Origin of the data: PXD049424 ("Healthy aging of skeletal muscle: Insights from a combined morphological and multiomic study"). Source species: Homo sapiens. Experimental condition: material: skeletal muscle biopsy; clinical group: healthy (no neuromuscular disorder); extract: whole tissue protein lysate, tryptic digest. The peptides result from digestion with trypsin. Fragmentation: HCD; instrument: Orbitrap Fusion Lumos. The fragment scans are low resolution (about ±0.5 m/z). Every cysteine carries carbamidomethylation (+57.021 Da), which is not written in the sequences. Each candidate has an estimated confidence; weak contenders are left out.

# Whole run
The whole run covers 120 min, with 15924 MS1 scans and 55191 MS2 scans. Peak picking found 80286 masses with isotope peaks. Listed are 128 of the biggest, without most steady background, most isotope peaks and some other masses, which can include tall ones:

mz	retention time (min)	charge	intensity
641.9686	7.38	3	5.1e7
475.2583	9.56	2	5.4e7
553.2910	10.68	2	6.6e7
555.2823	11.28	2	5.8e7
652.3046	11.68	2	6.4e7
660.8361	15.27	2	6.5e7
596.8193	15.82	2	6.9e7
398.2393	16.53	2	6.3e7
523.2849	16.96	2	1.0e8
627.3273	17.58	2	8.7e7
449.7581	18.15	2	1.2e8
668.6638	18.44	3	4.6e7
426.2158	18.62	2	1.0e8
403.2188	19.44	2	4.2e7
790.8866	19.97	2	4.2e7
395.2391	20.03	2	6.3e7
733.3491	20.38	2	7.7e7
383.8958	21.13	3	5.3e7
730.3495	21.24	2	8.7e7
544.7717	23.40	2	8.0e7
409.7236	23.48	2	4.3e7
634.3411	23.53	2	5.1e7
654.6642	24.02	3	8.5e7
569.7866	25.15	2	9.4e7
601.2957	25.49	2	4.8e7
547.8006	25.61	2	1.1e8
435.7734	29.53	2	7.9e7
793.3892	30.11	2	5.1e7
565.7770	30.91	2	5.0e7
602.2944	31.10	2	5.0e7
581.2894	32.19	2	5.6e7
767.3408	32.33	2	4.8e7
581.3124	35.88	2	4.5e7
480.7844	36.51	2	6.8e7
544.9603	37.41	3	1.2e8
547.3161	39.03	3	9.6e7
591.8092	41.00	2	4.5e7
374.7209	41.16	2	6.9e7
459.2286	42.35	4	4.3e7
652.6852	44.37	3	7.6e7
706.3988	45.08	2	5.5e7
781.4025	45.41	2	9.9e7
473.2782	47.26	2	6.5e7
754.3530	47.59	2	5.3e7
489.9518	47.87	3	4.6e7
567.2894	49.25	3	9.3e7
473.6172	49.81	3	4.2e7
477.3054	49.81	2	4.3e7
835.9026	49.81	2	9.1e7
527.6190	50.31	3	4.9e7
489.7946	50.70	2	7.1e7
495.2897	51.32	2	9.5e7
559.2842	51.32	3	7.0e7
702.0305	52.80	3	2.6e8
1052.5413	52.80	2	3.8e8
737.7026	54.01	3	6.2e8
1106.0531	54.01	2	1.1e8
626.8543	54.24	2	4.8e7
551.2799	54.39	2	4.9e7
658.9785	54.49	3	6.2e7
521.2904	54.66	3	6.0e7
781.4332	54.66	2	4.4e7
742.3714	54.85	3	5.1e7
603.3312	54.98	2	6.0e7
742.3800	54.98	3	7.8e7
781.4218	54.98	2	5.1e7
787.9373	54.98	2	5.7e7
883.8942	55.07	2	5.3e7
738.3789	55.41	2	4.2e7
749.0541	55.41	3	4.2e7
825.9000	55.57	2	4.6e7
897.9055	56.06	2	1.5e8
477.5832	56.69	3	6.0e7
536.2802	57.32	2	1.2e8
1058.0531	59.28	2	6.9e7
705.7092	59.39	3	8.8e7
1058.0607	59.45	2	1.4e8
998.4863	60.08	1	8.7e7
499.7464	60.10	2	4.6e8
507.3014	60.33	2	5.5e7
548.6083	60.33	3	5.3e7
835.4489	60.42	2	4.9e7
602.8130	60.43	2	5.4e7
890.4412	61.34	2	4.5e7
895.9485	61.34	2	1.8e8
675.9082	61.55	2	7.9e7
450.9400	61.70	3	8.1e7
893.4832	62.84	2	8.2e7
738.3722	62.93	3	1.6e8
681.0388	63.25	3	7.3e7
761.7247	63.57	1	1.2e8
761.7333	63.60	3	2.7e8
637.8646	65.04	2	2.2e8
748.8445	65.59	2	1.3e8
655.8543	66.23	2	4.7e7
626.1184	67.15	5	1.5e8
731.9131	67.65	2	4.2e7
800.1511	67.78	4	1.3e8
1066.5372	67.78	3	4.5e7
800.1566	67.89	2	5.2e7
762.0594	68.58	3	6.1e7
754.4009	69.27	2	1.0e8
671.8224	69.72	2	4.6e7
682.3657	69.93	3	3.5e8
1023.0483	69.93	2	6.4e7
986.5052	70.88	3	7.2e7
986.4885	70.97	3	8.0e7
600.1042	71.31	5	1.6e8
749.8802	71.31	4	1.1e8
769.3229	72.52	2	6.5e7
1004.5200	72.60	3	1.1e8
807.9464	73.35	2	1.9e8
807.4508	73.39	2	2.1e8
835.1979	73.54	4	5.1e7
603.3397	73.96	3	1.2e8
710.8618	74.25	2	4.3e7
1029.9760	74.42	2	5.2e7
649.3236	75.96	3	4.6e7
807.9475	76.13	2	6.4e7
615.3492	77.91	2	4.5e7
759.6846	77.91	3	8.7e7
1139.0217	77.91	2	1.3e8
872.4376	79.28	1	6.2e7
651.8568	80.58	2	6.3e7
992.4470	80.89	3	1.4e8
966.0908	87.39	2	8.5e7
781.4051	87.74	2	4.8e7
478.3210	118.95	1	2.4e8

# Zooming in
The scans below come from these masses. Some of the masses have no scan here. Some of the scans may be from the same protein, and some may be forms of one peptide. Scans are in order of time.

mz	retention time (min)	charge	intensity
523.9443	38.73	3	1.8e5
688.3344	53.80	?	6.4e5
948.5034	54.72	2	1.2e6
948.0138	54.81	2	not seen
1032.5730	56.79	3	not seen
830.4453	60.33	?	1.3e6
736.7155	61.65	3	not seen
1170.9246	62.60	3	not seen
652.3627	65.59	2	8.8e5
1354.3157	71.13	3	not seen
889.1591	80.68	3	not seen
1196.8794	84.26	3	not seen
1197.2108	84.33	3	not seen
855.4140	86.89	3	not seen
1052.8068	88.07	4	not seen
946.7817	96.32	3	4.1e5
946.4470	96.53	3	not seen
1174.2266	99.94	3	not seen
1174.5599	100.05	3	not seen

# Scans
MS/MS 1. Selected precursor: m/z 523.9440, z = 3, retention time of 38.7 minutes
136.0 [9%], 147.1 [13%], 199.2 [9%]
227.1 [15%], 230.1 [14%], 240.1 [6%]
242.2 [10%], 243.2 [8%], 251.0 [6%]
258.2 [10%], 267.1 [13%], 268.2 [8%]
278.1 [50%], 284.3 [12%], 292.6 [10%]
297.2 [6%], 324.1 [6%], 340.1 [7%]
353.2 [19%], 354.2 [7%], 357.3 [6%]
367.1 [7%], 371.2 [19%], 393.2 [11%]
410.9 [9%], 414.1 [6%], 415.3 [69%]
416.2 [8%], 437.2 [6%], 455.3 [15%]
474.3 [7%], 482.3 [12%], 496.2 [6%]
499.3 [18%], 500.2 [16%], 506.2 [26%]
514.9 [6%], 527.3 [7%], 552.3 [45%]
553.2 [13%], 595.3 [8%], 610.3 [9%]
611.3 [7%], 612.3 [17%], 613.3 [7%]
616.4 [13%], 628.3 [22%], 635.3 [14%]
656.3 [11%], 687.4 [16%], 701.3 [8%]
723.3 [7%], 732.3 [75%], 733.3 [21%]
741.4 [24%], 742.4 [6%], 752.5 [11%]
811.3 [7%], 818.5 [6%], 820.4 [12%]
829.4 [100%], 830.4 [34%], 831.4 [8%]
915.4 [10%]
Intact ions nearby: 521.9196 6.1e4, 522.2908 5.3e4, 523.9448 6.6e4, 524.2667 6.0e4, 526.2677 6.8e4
Fragment matches: 147.1 = y1 | 278.1 = y2 | 393.2 = y3 | 506.2 = y4 | 635.3 = y5 | 732.3 = y6 | 367.1 = y6++ | 829.4 = y7 | 415.3 = y7++ | 242.2 = b2 | 499.3 = b4 | 612.3 = b5 | 741.4 = b6 | 811.3 = y7-H2O | 527.3 = y9-H2O++ | 353.2 = b3-H2O | 482.3 = b4-NH3 | 595.3 = b5-NH3 | 820.4 = b7-H2O | 410.9 = b7-H2O++ | 371.2 = b3 or b6++ | 613.3 = b5 13C | 733.3 = y6 13C | 742.4 = b6 13C | 830.4 = y7 13C
Best hit: IKEQLEPPEIDMK - 0.99
Source protein: Titin (TTN, Q8WZ42)

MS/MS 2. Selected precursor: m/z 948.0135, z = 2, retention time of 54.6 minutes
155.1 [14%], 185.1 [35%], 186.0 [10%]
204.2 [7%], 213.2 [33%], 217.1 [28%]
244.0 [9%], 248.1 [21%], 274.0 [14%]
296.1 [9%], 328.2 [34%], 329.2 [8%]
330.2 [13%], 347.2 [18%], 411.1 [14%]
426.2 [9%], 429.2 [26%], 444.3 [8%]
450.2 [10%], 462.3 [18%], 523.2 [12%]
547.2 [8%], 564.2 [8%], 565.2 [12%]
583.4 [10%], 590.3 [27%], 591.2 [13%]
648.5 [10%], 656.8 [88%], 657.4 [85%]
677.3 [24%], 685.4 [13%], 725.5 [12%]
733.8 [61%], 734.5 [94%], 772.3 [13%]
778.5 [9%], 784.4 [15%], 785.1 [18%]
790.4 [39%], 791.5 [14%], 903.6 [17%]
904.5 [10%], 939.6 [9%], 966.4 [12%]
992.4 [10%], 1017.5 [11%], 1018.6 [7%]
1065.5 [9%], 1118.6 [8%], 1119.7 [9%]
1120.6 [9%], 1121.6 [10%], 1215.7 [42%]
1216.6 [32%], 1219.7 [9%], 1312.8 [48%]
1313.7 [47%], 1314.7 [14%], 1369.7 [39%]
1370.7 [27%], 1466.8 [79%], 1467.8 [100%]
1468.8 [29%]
Fragment matches: 248.1 = y2 | 347.2 = y3 | 462.3 = y4 | 590.3 = y5 | 790.4 = y7 | 903.6 = y8 | 1017.5 = y9 | 1118.6 = y10 | 1215.7 = y11 | 1312.8 = y12 | 656.8 = y12++ | 1369.7 = y13 | 685.4 = y13++ | 1466.8 = y14 | 733.8 = y14++ | 784.4 = y15++ | 213.2 = b2 | 328.2 = b3 | 429.2 = b4 | 583.4 = b6 | 992.4 = b10 | 330.2 = y3-NH3 | 444.3 = y4-H2O | 411.1 = b4-H2O | 565.2 = b6-H2O | 185.1 = a2 | 591.2 = y5 13C | 791.5 = y7 13C | 904.5 = y8 13C | 1018.6 = y9 13C | 1216.6 = y11 13C | 1313.7 = y12 13C | 1370.7 = y13 13C
Best hit: VLDTPGPPTNITVQDVTK - 0.99
Source protein: Titin (TTN, Q8WZ42)

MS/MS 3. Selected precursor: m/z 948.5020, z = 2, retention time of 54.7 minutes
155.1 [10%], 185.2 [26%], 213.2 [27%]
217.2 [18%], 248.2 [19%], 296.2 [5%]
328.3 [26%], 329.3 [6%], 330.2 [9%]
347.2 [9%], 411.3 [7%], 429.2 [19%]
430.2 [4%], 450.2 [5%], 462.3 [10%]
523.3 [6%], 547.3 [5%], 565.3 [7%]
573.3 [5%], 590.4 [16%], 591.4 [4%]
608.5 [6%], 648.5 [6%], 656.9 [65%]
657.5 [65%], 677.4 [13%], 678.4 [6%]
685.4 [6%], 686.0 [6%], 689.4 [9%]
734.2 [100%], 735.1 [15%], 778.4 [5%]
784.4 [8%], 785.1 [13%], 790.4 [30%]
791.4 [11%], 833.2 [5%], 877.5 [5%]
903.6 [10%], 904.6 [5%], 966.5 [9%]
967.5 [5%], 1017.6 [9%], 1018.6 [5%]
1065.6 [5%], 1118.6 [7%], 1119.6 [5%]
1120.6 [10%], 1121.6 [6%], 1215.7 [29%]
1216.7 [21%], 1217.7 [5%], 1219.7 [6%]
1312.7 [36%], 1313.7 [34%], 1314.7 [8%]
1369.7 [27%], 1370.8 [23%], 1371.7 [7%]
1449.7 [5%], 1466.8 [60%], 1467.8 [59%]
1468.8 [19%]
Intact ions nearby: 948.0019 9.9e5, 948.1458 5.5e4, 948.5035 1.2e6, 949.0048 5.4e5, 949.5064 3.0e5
Compared with scan 2, this peptide measures about 0.98 Da heavier. The peaks in common include scan 2's b4, y2, y3, y4, y5, y7, y8 and y14++.
Fragment matches: 248.2 = y2 | 347.2 = y3 | 462.3 = y4 | 590.4 = y5 | 689.4 = y6 | 790.4 = y7 | 903.6 = y8 | 1216.7 = y11 | 1313.7 = y12 | 657.5 = y12++ | 1370.8 = y13 | 686.0 = y13++ | 1467.8 = y14 | 734.2 = y14++ | 785.1 = y15++ | 213.2 = b2 | 328.3 = b3 | 429.2 = b4 | 330.2 = y3-NH3 | 573.3 = y5-NH3 | 648.5 = y12-H2O++ | 1449.7 = y14-H2O | 411.3 = b4-H2O | 565.3 = b6-H2O | 185.2 = a2 | 430.2 = b4 13C | 591.4 = y5 13C | 791.4 = y7 13C | 904.6 = y8 13C | 1217.7 = y11 13C | 1314.7 = y12 13C | 1371.7 = y13 13C | 1468.8 = y14 13C
Best hit: VLDTPGPPTN[+0.9840]ITVQDVTK - 0.80 or VLDTPGPPTNITVQDVTK picked at isotope +1 - 0.05
A deamidated peptide is hard to tell from a heavier isotope of the unmodified one.
Source protein: Titin (TTN, Q8WZ42)

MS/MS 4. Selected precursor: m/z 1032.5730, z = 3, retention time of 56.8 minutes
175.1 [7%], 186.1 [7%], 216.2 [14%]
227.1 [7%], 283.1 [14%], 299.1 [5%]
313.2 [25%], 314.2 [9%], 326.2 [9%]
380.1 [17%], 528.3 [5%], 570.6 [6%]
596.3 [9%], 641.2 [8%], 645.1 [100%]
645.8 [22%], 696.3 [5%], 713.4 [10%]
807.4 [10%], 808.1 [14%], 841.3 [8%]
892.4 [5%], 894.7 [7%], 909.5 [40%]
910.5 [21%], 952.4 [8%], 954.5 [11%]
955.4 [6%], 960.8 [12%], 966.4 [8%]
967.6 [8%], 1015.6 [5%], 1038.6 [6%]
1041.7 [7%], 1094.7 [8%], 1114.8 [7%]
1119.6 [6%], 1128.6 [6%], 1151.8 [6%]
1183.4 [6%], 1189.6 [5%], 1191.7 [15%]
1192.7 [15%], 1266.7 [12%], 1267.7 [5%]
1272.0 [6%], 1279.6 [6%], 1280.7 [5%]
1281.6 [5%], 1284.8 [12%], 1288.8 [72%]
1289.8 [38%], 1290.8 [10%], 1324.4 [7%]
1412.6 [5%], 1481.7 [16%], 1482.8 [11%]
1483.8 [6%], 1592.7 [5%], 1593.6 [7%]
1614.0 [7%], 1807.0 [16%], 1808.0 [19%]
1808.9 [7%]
Fragment matches: 175.1 = y1 | 713.4 = y6 | 909.5 = y8 | 1094.7 = y10 | 1191.7 = y11 | 596.3 = y11++ | 1288.8 = y12 | 645.1 = y12++ | 1614.0 = y15 | 807.4 = y15++ | 960.8 = y27+++ | 216.2 = b2 | 313.2 = b3 | 528.3 = b5 | 841.3 = b8 | 1481.7 = b14 | 1807.0 = b17 | 952.4 = b18++ | 696.3 = y6-NH3 | 910.5 = y8 13C | 1289.8 = y12 13C | 1482.8 = b14 13C | 1808.0 = b17 13C
Best hit: SKPSKPSEPMLALDPIDPPGKPVPLNITR picked at isotope +1 - 0.85
Source protein: Titin (TTN, Q8WZ42)

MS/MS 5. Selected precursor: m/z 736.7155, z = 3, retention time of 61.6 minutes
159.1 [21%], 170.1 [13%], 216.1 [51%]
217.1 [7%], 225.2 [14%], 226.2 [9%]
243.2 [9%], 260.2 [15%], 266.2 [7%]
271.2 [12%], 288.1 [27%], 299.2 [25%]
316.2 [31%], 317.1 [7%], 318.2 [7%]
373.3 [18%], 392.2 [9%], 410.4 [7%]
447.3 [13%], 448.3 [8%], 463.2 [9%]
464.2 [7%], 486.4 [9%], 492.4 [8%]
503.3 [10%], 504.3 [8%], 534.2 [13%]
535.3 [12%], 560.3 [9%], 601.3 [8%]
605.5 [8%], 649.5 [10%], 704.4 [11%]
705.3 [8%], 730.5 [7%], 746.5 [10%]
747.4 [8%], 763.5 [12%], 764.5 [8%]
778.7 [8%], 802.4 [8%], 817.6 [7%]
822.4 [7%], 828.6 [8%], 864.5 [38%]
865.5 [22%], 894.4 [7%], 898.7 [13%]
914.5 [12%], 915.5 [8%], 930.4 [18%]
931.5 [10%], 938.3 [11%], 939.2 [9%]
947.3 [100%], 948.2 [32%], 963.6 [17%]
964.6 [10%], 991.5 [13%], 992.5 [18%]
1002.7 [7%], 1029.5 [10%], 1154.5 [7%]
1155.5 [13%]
Fragment matches: 260.2 = y2 | 373.3 = y3 | 486.4 = y4 | 649.5 = y5 | 763.5 = y6 | 864.5 = y7 | 963.6 = y8 | 704.4 = y13++ | 898.7 = y16++ | 947.3 = y17++ | 316.2 = b2 | 243.2 = y2-NH3 | 1002.7 = y18-H2O++ | 492.4 = b4-H2O | 288.1 = a2 | 159.1 = imm(W) | 865.5 = y7 13C | 964.6 = y8 13C
Best hit: WEPPKYDGGSQVTNYILLK - 0.99
Source protein: Titin (TTN, Q8WZ42)

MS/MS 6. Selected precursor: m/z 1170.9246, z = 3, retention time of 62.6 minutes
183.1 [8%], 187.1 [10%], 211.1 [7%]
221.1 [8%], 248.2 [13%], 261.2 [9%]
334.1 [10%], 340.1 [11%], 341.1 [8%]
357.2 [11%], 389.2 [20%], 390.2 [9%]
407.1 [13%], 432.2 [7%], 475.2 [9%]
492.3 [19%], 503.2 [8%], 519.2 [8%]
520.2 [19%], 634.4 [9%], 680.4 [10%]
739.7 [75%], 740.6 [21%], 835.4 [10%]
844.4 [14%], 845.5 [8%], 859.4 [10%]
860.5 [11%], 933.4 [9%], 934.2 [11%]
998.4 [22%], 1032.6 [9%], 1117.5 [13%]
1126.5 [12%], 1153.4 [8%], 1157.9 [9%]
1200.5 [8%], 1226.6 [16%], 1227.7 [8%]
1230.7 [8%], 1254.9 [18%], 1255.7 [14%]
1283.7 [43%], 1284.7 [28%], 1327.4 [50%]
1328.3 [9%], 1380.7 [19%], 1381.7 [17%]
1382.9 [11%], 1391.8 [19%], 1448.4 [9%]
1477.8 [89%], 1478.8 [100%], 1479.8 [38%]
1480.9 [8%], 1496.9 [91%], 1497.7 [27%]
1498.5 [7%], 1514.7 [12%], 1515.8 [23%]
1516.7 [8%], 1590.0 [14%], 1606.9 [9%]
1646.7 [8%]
Fragment matches: 248.2 = y2 | 432.2 = y4 | 519.2 = y5 | 844.4 = y8 | 1032.6 = y10 | 1226.6 = y12 | 1380.7 = y14 | 1477.8 = y15 | 739.7 = y15++ | 933.4 = y18++ | 1254.9 = y24++ | 221.1 = b2 | 334.1 = b3 | 520.2 = b5 | 859.4 = b8 | 1496.9 = b29++ | 503.2 = b5-NH3 | 1283.7 = y13 or b25++ | 845.5 = y8 13C | 1227.7 = y12 13C | 1381.7 = y14 13C | 1478.8 = y15 13C
Best hit: YGIGEPLESGPVTACNPYKPPGPPSTPEVSAITK - 0.90
Source protein: Titin (TTN, Q8WZ42)

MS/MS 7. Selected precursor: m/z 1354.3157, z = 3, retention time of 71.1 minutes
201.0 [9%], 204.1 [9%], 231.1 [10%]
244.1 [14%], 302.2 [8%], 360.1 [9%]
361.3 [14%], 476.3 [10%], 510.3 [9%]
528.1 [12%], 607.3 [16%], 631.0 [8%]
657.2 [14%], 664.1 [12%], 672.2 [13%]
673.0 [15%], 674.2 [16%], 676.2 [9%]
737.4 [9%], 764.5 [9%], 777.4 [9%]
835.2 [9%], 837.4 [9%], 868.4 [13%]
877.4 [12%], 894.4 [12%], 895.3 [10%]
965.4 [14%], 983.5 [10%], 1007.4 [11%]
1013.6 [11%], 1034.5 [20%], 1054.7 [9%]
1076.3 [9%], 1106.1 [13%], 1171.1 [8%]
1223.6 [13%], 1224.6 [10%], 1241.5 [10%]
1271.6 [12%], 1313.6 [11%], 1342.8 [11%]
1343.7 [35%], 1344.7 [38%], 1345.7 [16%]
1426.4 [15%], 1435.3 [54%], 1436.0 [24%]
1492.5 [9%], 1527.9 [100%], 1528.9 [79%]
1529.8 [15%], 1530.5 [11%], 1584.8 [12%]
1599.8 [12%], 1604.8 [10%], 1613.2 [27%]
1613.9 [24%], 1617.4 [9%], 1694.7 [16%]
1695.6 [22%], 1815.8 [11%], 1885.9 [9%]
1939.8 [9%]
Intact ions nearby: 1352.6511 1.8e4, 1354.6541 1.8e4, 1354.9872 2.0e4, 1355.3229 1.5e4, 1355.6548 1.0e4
Fragment matches: 361.3 = y3 | 476.3 = y4 | 607.3 = y5 | 1034.5 = y9 | 1343.7 = y12 | 764.5 = y14++ | 1885.9 = y18 | 737.4 = y21+++ | 1584.8 = y30++ | 1613.2 = y31++ | 1815.8 = y34++ | 231.1 = b2 | 302.2 = b3 | 674.2 = b6 | 837.4 = b7 | 894.4 = b8 | 1007.4 = b9 | 528.1 = b5-NH3 | 657.2 = b6-NH3 | 877.4 = b8-NH3 | 672.2 = y19+++ or y12++ | 1527.9 = y14 or y29++ | 1694.7 = y32++ or a16
Best hit: VMAENEYGIGEPTETTEPVKASEAPSPPDSLNIMDITK - 0.90
Source protein: Titin (TTN, Q8WZ42)

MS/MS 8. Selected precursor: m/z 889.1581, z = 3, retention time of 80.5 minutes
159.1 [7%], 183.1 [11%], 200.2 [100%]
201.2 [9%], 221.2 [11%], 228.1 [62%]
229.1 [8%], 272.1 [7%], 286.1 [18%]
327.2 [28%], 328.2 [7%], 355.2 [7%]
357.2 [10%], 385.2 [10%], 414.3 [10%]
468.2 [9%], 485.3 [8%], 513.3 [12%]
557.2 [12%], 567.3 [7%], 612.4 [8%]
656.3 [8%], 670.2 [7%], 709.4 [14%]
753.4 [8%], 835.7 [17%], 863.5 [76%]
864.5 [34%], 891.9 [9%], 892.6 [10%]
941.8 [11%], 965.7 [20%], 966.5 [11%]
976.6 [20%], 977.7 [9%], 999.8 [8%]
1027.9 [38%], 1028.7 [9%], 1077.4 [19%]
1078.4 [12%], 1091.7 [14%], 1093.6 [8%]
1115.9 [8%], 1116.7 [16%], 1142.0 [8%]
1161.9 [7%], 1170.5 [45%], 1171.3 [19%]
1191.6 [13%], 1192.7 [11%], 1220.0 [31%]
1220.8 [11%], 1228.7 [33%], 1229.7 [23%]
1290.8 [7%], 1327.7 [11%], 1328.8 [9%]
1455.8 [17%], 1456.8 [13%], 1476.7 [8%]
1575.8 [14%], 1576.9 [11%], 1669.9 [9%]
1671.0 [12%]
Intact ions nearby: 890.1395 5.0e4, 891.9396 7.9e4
Fragment matches: 357.2 = y3 | 414.3 = y4 | 709.4 = y7 | 355.2 = y7++ | 863.5 = y9 | 976.6 = y10 | 1091.7 = y11 | 1228.7 = y12 | 1327.7 = y13 | 1455.8 = y14 | 1669.9 = y16 | 835.7 = y16++ | 891.9 = y17++ | 1077.4 = y21++ | 1142.0 = y22++ | 1170.5 = y23++ | 1220.0 = y24++ | 228.1 = b2 | 327.2 = b3 | 513.3 = b5 | 670.2 = b13++ | 200.2 = a2 | 485.3 = a5 | 612.4 = y6 or b6 | 941.8 = y18++ or b18-H2O++ | 1027.9 = y20++ or b20++ | 864.5 = y9 13C | 977.7 = y10 13C | 1229.7 = y12 13C | 1328.8 = y13 13C | 1456.8 = y14 13C
Best hit: NIVGEVGDVITIQVHDIPGPPTGPIK - 0.99
Source protein: Titin (TTN, Q8WZ42)

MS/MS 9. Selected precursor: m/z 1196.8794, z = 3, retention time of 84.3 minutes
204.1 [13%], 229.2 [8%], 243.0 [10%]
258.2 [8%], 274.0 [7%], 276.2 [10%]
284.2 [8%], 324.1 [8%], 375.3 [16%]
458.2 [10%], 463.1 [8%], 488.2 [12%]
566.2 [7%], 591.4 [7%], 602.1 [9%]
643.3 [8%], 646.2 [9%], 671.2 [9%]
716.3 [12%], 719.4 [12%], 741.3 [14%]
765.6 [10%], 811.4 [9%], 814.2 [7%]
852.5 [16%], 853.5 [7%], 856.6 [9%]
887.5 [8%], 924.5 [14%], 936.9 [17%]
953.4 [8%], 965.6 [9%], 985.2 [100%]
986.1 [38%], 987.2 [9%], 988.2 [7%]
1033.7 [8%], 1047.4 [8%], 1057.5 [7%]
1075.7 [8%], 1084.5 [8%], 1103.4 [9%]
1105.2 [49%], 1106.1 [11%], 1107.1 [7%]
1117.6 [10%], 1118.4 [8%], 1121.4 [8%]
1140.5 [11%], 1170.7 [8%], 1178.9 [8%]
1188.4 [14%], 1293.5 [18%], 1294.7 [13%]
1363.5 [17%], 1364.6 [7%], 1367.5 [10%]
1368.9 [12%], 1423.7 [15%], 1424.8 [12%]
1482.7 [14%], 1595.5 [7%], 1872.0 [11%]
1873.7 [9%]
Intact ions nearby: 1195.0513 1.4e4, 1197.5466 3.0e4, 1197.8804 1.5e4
Fragment matches: 276.2 = y2 | 375.3 = y3 | 488.2 = y4 | 765.6 = y6 | 852.5 = y7 | 965.6 = y8 | 1367.5 = y12 | 1482.7 = y13 | 1872.0 = y16 | 936.9 = y16++ | 985.2 = y17++ | 1178.9 = y20++ | 229.2 = b2 | 1368.9 = b24++ | 258.2 = y2-H2O | 1075.7 = y9-H2O | 1293.5 = y11-NH3 | 853.5 = y7 13C | 1294.7 = y11-NH3 13C
Best hit: IDEVSCDSITISWNPPEYDGGCQISNYIVEK - 0.90
Source protein: Titin (TTN, Q8WZ42)

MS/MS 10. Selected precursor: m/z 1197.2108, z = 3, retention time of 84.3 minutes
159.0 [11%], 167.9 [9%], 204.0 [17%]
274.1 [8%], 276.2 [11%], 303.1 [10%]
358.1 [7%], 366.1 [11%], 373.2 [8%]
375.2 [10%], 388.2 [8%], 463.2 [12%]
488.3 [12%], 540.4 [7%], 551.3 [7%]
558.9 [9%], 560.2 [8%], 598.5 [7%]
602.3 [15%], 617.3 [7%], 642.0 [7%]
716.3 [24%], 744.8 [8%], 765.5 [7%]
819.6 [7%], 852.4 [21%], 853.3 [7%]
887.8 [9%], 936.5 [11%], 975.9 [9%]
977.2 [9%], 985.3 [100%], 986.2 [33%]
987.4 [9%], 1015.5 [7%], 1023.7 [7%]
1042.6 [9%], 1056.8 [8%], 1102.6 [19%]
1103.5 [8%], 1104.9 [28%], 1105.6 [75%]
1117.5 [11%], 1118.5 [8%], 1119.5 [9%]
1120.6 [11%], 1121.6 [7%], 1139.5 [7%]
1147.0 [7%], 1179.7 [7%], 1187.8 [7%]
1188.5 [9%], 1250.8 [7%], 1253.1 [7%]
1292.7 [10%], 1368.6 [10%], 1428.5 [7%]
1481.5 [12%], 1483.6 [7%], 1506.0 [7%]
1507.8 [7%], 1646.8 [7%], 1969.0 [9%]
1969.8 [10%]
Compared with scan 9, this peptide measures about 0.99 Da heavier. The peaks in common include scan 9's y2, y3, y4, y6, y7 and y17++.
Fragment matches: 276.2 = y2 | 375.2 = y3 | 488.3 = y4 | 765.5 = y6 | 852.4 = y7 | 1368.6 = y12 | 1483.6 = y13 | 1646.8 = y14 | 985.3 = y17++ | 1042.6 = y18++ | 358.1 = b3 | 1120.6 = b10 | 617.3 = b11++ | 1105.6 = b29+++ | 1102.6 = b19-H2O++ or b10-H2O | 159.0 = imm(W) | 853.3 = y7 13C | 1121.6 = b10 13C
Best hit: IDEVSCDSITISWNPPEYDGGCQ[+0.9840]ISNYIVEK - 0.65 or IDEVSCDSITISWNPPEYDGGCQISNYIVEK picked at isotope +1 - 0.15
A deamidated peptide is hard to tell from a heavier isotope of the unmodified one.
Source protein: Titin (TTN, Q8WZ42), if the peptide is right

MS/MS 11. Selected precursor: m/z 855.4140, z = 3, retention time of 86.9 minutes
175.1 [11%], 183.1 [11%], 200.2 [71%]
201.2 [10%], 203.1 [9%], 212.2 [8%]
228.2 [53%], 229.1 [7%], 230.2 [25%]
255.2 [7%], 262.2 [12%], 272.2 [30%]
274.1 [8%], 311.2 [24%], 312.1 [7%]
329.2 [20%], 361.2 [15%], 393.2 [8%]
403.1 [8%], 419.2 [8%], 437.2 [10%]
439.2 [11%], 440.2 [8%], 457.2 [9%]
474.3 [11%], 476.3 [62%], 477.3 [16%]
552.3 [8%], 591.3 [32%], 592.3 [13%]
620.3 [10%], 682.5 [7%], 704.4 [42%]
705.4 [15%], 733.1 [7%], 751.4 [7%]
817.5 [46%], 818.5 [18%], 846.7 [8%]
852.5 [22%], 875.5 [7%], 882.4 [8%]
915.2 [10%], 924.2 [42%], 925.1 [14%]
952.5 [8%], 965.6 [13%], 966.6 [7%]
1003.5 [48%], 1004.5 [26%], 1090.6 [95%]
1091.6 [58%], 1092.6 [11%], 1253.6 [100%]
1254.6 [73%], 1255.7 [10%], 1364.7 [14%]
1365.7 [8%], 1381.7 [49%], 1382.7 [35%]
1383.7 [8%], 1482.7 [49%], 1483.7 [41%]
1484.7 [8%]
Fragment matches: 262.2 = y2 | 361.2 = y3 | 474.3 = y4 | 751.4 = y6 | 852.5 = y7 | 965.6 = y8 | 591.3 = y10++ | 875.5 = y16++ | 924.2 = y17++ | 203.1 = b2 | 403.1 = b4 | 457.2 = y4-NH3 | 175.1 = a2 | 620.3 = y5-NH3 or y11++ | 966.6 = y8 13C
Best hit: AMLSWEPPLEDGGSEITNYIVDK - 0.99
Source protein: Titin (TTN, Q8WZ42)

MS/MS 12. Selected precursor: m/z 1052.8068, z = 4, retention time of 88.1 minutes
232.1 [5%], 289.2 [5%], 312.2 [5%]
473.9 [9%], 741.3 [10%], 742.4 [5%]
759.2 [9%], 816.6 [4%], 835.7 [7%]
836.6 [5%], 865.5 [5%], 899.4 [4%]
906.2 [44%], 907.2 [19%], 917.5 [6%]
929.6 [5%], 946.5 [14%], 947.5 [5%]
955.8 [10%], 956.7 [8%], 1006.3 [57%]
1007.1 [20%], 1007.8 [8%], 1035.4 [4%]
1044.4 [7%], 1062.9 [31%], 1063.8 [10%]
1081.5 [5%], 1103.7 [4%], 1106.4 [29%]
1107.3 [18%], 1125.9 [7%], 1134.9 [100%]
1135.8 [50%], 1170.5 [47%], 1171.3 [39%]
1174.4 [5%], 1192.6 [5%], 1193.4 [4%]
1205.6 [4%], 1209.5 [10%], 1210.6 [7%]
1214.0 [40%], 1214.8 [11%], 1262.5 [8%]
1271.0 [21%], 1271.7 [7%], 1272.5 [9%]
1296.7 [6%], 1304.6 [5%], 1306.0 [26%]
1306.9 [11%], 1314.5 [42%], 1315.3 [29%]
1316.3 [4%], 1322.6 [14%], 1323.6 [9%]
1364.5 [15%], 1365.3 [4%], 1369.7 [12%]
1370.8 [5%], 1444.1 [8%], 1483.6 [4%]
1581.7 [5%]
Fragment matches: 946.5 = y9 | 473.9 = y9++ | 906.2 = y17++ | 955.8 = y18++ | 1006.3 = y19++ | 1062.9 = y20++ | 1106.4 = y21++ | 1134.9 = y22++ | 1170.5 = y23++ | 1214.0 = y24++ | 1271.0 = y25++ | 1314.5 = y26++ | 1444.1 = y28++ | 759.2 = b7 | 816.6 = b8 | 917.5 = b9 | 1209.5 = b11 | 1322.6 = b12 | 1581.7 = b14 | 929.6 = y9-NH3 | 1369.7 = y13-NH3 | 741.3 = b7-H2O | 899.4 = b9-H2O | 1192.6 = b11-NH3 | 947.5 = y9 13C | 1193.4 = b11-NH3 13C | 1210.6 = b11 13C | 1323.6 = b12 13C | 1370.8 = y13-NH3 13C
Best hit: EASKEDVGTYELCVSNSAGSITVPITIIVLDRPGPPGPIR - 0.90
Source protein: Titin (TTN, Q8WZ42)

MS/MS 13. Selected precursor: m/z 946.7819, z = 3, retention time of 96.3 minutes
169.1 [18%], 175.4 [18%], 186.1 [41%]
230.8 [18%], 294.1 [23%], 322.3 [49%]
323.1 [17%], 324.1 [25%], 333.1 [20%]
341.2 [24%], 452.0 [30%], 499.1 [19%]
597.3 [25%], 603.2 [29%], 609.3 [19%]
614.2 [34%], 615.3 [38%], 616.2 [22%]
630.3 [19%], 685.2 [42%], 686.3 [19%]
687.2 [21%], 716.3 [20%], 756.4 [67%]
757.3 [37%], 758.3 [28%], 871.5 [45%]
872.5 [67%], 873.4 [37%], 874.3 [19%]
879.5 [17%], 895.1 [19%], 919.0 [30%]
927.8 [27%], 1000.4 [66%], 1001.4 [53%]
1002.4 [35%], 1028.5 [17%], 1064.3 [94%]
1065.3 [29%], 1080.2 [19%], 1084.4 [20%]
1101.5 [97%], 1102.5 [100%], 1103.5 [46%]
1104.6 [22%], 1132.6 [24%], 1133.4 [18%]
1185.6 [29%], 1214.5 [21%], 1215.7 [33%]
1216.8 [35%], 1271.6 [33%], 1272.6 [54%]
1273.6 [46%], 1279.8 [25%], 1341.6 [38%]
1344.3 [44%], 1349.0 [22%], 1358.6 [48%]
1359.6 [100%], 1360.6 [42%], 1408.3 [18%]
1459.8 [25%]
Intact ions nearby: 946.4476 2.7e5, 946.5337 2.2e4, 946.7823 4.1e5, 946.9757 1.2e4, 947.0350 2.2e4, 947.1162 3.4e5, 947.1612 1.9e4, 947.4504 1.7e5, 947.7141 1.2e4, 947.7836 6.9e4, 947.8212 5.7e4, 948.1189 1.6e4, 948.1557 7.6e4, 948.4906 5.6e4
Fragment matches: 322.3 = y2 | 614.2 = y4 | 685.2 = y5 | 756.4 = y6 | 871.5 = y7 | 1000.4 = y8 | 1101.5 = y9 | 1214.5 = y10 | 1271.6 = y11 | 1358.6 = y12 | 186.1 = b2 | 333.1 = b3 | 324.1 = b6++ | 1132.6 = b10 | 597.3 = y4-NH3 | 1084.4 = y9-NH3 | 169.1 = b2-NH3 | 630.3 = b6-NH3 | 872.5 = b8-NH3 | 686.3 = y5 13C | 757.3 = y6 13C | 873.4 = b8-NH3 13C | 1001.4 = y8 13C | 1133.4 = b10 13C
Best hit: ANFSNILENEFTVSGLTEDAAYEFR picked at isotope +1 - 0.85
Source protein: Titin (TTN, Q8WZ42)

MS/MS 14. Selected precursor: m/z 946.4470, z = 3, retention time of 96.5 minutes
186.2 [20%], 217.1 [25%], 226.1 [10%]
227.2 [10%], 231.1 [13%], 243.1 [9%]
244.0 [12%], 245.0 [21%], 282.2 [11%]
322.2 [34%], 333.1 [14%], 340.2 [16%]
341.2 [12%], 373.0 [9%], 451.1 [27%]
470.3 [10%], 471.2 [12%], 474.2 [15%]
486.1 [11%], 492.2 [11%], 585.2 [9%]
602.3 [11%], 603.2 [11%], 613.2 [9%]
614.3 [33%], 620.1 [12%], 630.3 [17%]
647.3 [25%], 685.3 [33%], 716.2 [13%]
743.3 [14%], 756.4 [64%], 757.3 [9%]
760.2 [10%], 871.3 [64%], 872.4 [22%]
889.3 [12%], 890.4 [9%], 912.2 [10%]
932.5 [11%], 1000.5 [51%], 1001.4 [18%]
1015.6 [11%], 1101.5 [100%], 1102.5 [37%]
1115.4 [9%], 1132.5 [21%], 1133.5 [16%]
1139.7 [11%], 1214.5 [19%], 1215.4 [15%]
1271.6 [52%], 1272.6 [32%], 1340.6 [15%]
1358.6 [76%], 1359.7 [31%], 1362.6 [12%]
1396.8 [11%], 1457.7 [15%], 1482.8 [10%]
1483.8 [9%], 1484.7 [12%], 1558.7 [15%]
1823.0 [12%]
Fragment matches: 322.2 = y2 | 451.1 = y3 | 226.1 = y3++ | 614.3 = y4 | 685.3 = y5 | 756.4 = y6 | 871.3 = y7 | 1000.5 = y8 | 1101.5 = y9 | 1214.5 = y10 | 1271.6 = y11 | 1358.6 = y12 | 1457.7 = y13 | 1558.7 = y14 | 186.2 = b2 | 333.1 = b3 | 647.3 = b6 | 889.3 = b8 | 1132.5 = b10 | 1340.6 = y12-H2O | 630.3 = b6-NH3 | 743.3 = b7-NH3 | 1115.4 = b10-NH3 | 1362.6 = b12-H2O | 757.3 = y6 13C | 1001.4 = y8 13C | 1102.5 = y9 13C | 1133.5 = b10 13C | 1215.4 = y10 13C | 1272.6 = y11 13C | 1359.7 = y12 13C
Best hit: ANFSNILENEFTVSGLTEDAAYEFR - 0.99
Source protein: Titin (TTN, Q8WZ42)

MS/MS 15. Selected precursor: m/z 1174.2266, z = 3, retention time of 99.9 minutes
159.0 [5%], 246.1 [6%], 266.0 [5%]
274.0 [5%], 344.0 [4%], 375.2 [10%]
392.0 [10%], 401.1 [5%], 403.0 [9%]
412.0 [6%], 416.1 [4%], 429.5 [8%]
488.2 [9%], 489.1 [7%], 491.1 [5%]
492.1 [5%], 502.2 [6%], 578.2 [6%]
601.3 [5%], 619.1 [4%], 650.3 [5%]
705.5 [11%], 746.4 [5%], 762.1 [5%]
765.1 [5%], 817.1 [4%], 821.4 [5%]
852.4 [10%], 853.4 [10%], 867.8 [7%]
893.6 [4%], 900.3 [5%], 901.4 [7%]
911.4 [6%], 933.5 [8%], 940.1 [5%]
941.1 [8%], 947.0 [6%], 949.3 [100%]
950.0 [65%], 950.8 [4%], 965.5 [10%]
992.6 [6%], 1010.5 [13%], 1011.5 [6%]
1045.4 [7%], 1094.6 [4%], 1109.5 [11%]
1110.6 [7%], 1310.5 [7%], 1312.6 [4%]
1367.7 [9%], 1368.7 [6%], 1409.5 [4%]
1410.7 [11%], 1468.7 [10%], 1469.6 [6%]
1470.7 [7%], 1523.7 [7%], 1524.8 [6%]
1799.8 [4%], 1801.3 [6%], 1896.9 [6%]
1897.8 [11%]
Fragment matches: 375.2 = y3 | 488.2 = y4 | 852.4 = y7 | 965.5 = y8 | 1310.5 = y11 | 1367.7 = y12 | 1468.7 = y13 | 1799.8 = y16 | 900.3 = y16++ | 1896.9 = y17 | 949.3 = y17++ | 392.0 = b3 | 491.1 = b4 | 578.2 = b5 | 911.4 = b8 | 1010.5 = b9 | 1109.5 = b10 | 940.1 = y17-H2O++ | 159.0 = imm(W) | 1011.5 = b9 13C | 1110.6 = b10 13C | 1368.7 = y12 13C | 1469.6 = y13 13C
Best hit: FDEVSADFVVISWEPPAYTGGCQISNYIVEK - 0.99
Source protein: Titin (TTN, Q8WZ42)

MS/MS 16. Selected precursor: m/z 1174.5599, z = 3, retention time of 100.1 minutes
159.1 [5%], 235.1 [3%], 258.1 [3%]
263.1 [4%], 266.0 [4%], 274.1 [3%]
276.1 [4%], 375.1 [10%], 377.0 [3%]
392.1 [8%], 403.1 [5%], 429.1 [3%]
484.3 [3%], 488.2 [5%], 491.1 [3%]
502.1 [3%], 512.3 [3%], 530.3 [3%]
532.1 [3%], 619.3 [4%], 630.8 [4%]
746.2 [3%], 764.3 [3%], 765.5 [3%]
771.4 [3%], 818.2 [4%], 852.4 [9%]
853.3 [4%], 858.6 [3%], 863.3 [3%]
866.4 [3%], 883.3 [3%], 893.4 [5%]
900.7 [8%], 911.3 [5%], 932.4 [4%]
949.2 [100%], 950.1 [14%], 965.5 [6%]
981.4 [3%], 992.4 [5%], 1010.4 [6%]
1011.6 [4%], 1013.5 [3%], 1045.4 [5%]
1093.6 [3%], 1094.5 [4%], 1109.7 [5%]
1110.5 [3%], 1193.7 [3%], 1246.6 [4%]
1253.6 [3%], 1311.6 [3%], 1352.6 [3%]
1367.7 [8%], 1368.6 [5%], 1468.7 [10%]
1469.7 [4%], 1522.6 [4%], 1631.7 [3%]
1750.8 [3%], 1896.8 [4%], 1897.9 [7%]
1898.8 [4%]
Fragment matches: 276.1 = y2 | 488.2 = y4 | 765.5 = y6 | 852.4 = y7 | 965.5 = y8 | 1093.6 = y9 | 1253.6 = y10 | 1367.7 = y12 | 1468.7 = y13 | 1631.7 = y14 | 1896.8 = y17 | 949.2 = y17++ | 1013.5 = y18++ | 263.1 = b2 | 392.1 = b3 | 491.1 = b4 | 764.3 = b7 | 911.3 = b8 | 1010.4 = b9 | 258.1 = y2-H2O | 746.2 = b7-H2O | 893.4 = b8-H2O | 992.4 = b9-H2O | 235.1 = a2 | 883.3 = a8 | 375.1 = y3 or b3-NH3 | 159.1 = imm(W) | 853.3 = y7 13C | 1011.6 = b9 13C | 1368.6 = y12 13C | 1469.7 = y13 13C
Best hit: FDEVSADFVVISWEPPAYTGGCQISNYIVEK picked at isotope +1 - 0.90
Source protein: Titin (TTN, Q8WZ42)

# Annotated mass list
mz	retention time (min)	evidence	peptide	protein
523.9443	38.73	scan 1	IKEQLEPPEIDMK	TTN
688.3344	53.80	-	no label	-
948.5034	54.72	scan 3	VLDTPGPPTN[+0.9840]ITVQDVTK (uncertain)	TTN
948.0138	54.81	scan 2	VLDTPGPPTNITVQDVTK	TTN
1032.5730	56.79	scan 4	SKPSKPSEPMLALDPIDPPGKPVPLNITR picked at isotope +1	TTN
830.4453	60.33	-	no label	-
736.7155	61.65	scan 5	WEPPKYDGGSQVTNYILLK	TTN
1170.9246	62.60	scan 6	YGIGEPLESGPVTACNPYKPPGPPSTPEVSAITK	TTN
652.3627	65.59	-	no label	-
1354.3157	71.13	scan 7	VMAENEYGIGEPTETTEPVKASEAPSPPDSLNIMDITK	TTN
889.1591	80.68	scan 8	NIVGEVGDVITIQVHDIPGPPTGPIK	TTN
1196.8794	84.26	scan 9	IDEVSCDSITISWNPPEYDGGCQISNYIVEK	TTN
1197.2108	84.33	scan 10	IDEVSCDSITISWNPPEYDGGCQ[+0.9840]ISNYIVEK (uncertain)	TTN, if the peptide is right
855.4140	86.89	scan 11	AMLSWEPPLEDGGSEITNYIVDK	TTN
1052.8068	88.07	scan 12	EASKEDVGTYELCVSNSAGSITVPITIIVLDRPGPPGPIR	TTN
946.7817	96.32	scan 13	ANFSNILENEFTVSGLTEDAAYEFR picked at isotope +1	TTN
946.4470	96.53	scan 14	ANFSNILENEFTVSGLTEDAAYEFR	TTN
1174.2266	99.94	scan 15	FDEVSADFVVISWEPPAYTGGCQISNYIVEK	TTN
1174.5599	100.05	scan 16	FDEVSADFVVISWEPPAYTGGCQISNYIVEK picked at isotope +1	TTN

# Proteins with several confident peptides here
- Scans 1, 2, 3, 4, 5, 6, 7, 8, 9, 11, 12, 13, 14, 15 and 16: 12 peptides of Titin (TTN, Q8WZ42). These scans cover residues 20332-20354, 21868-21905, 22069-22094, 22269-22297, 22333-22357, 25341-25371, 25809-25842, 26383-26453, 27201-27218, 27394-27406 and 27518-27536 of its 34350 residues. Scan 10 may belong here too.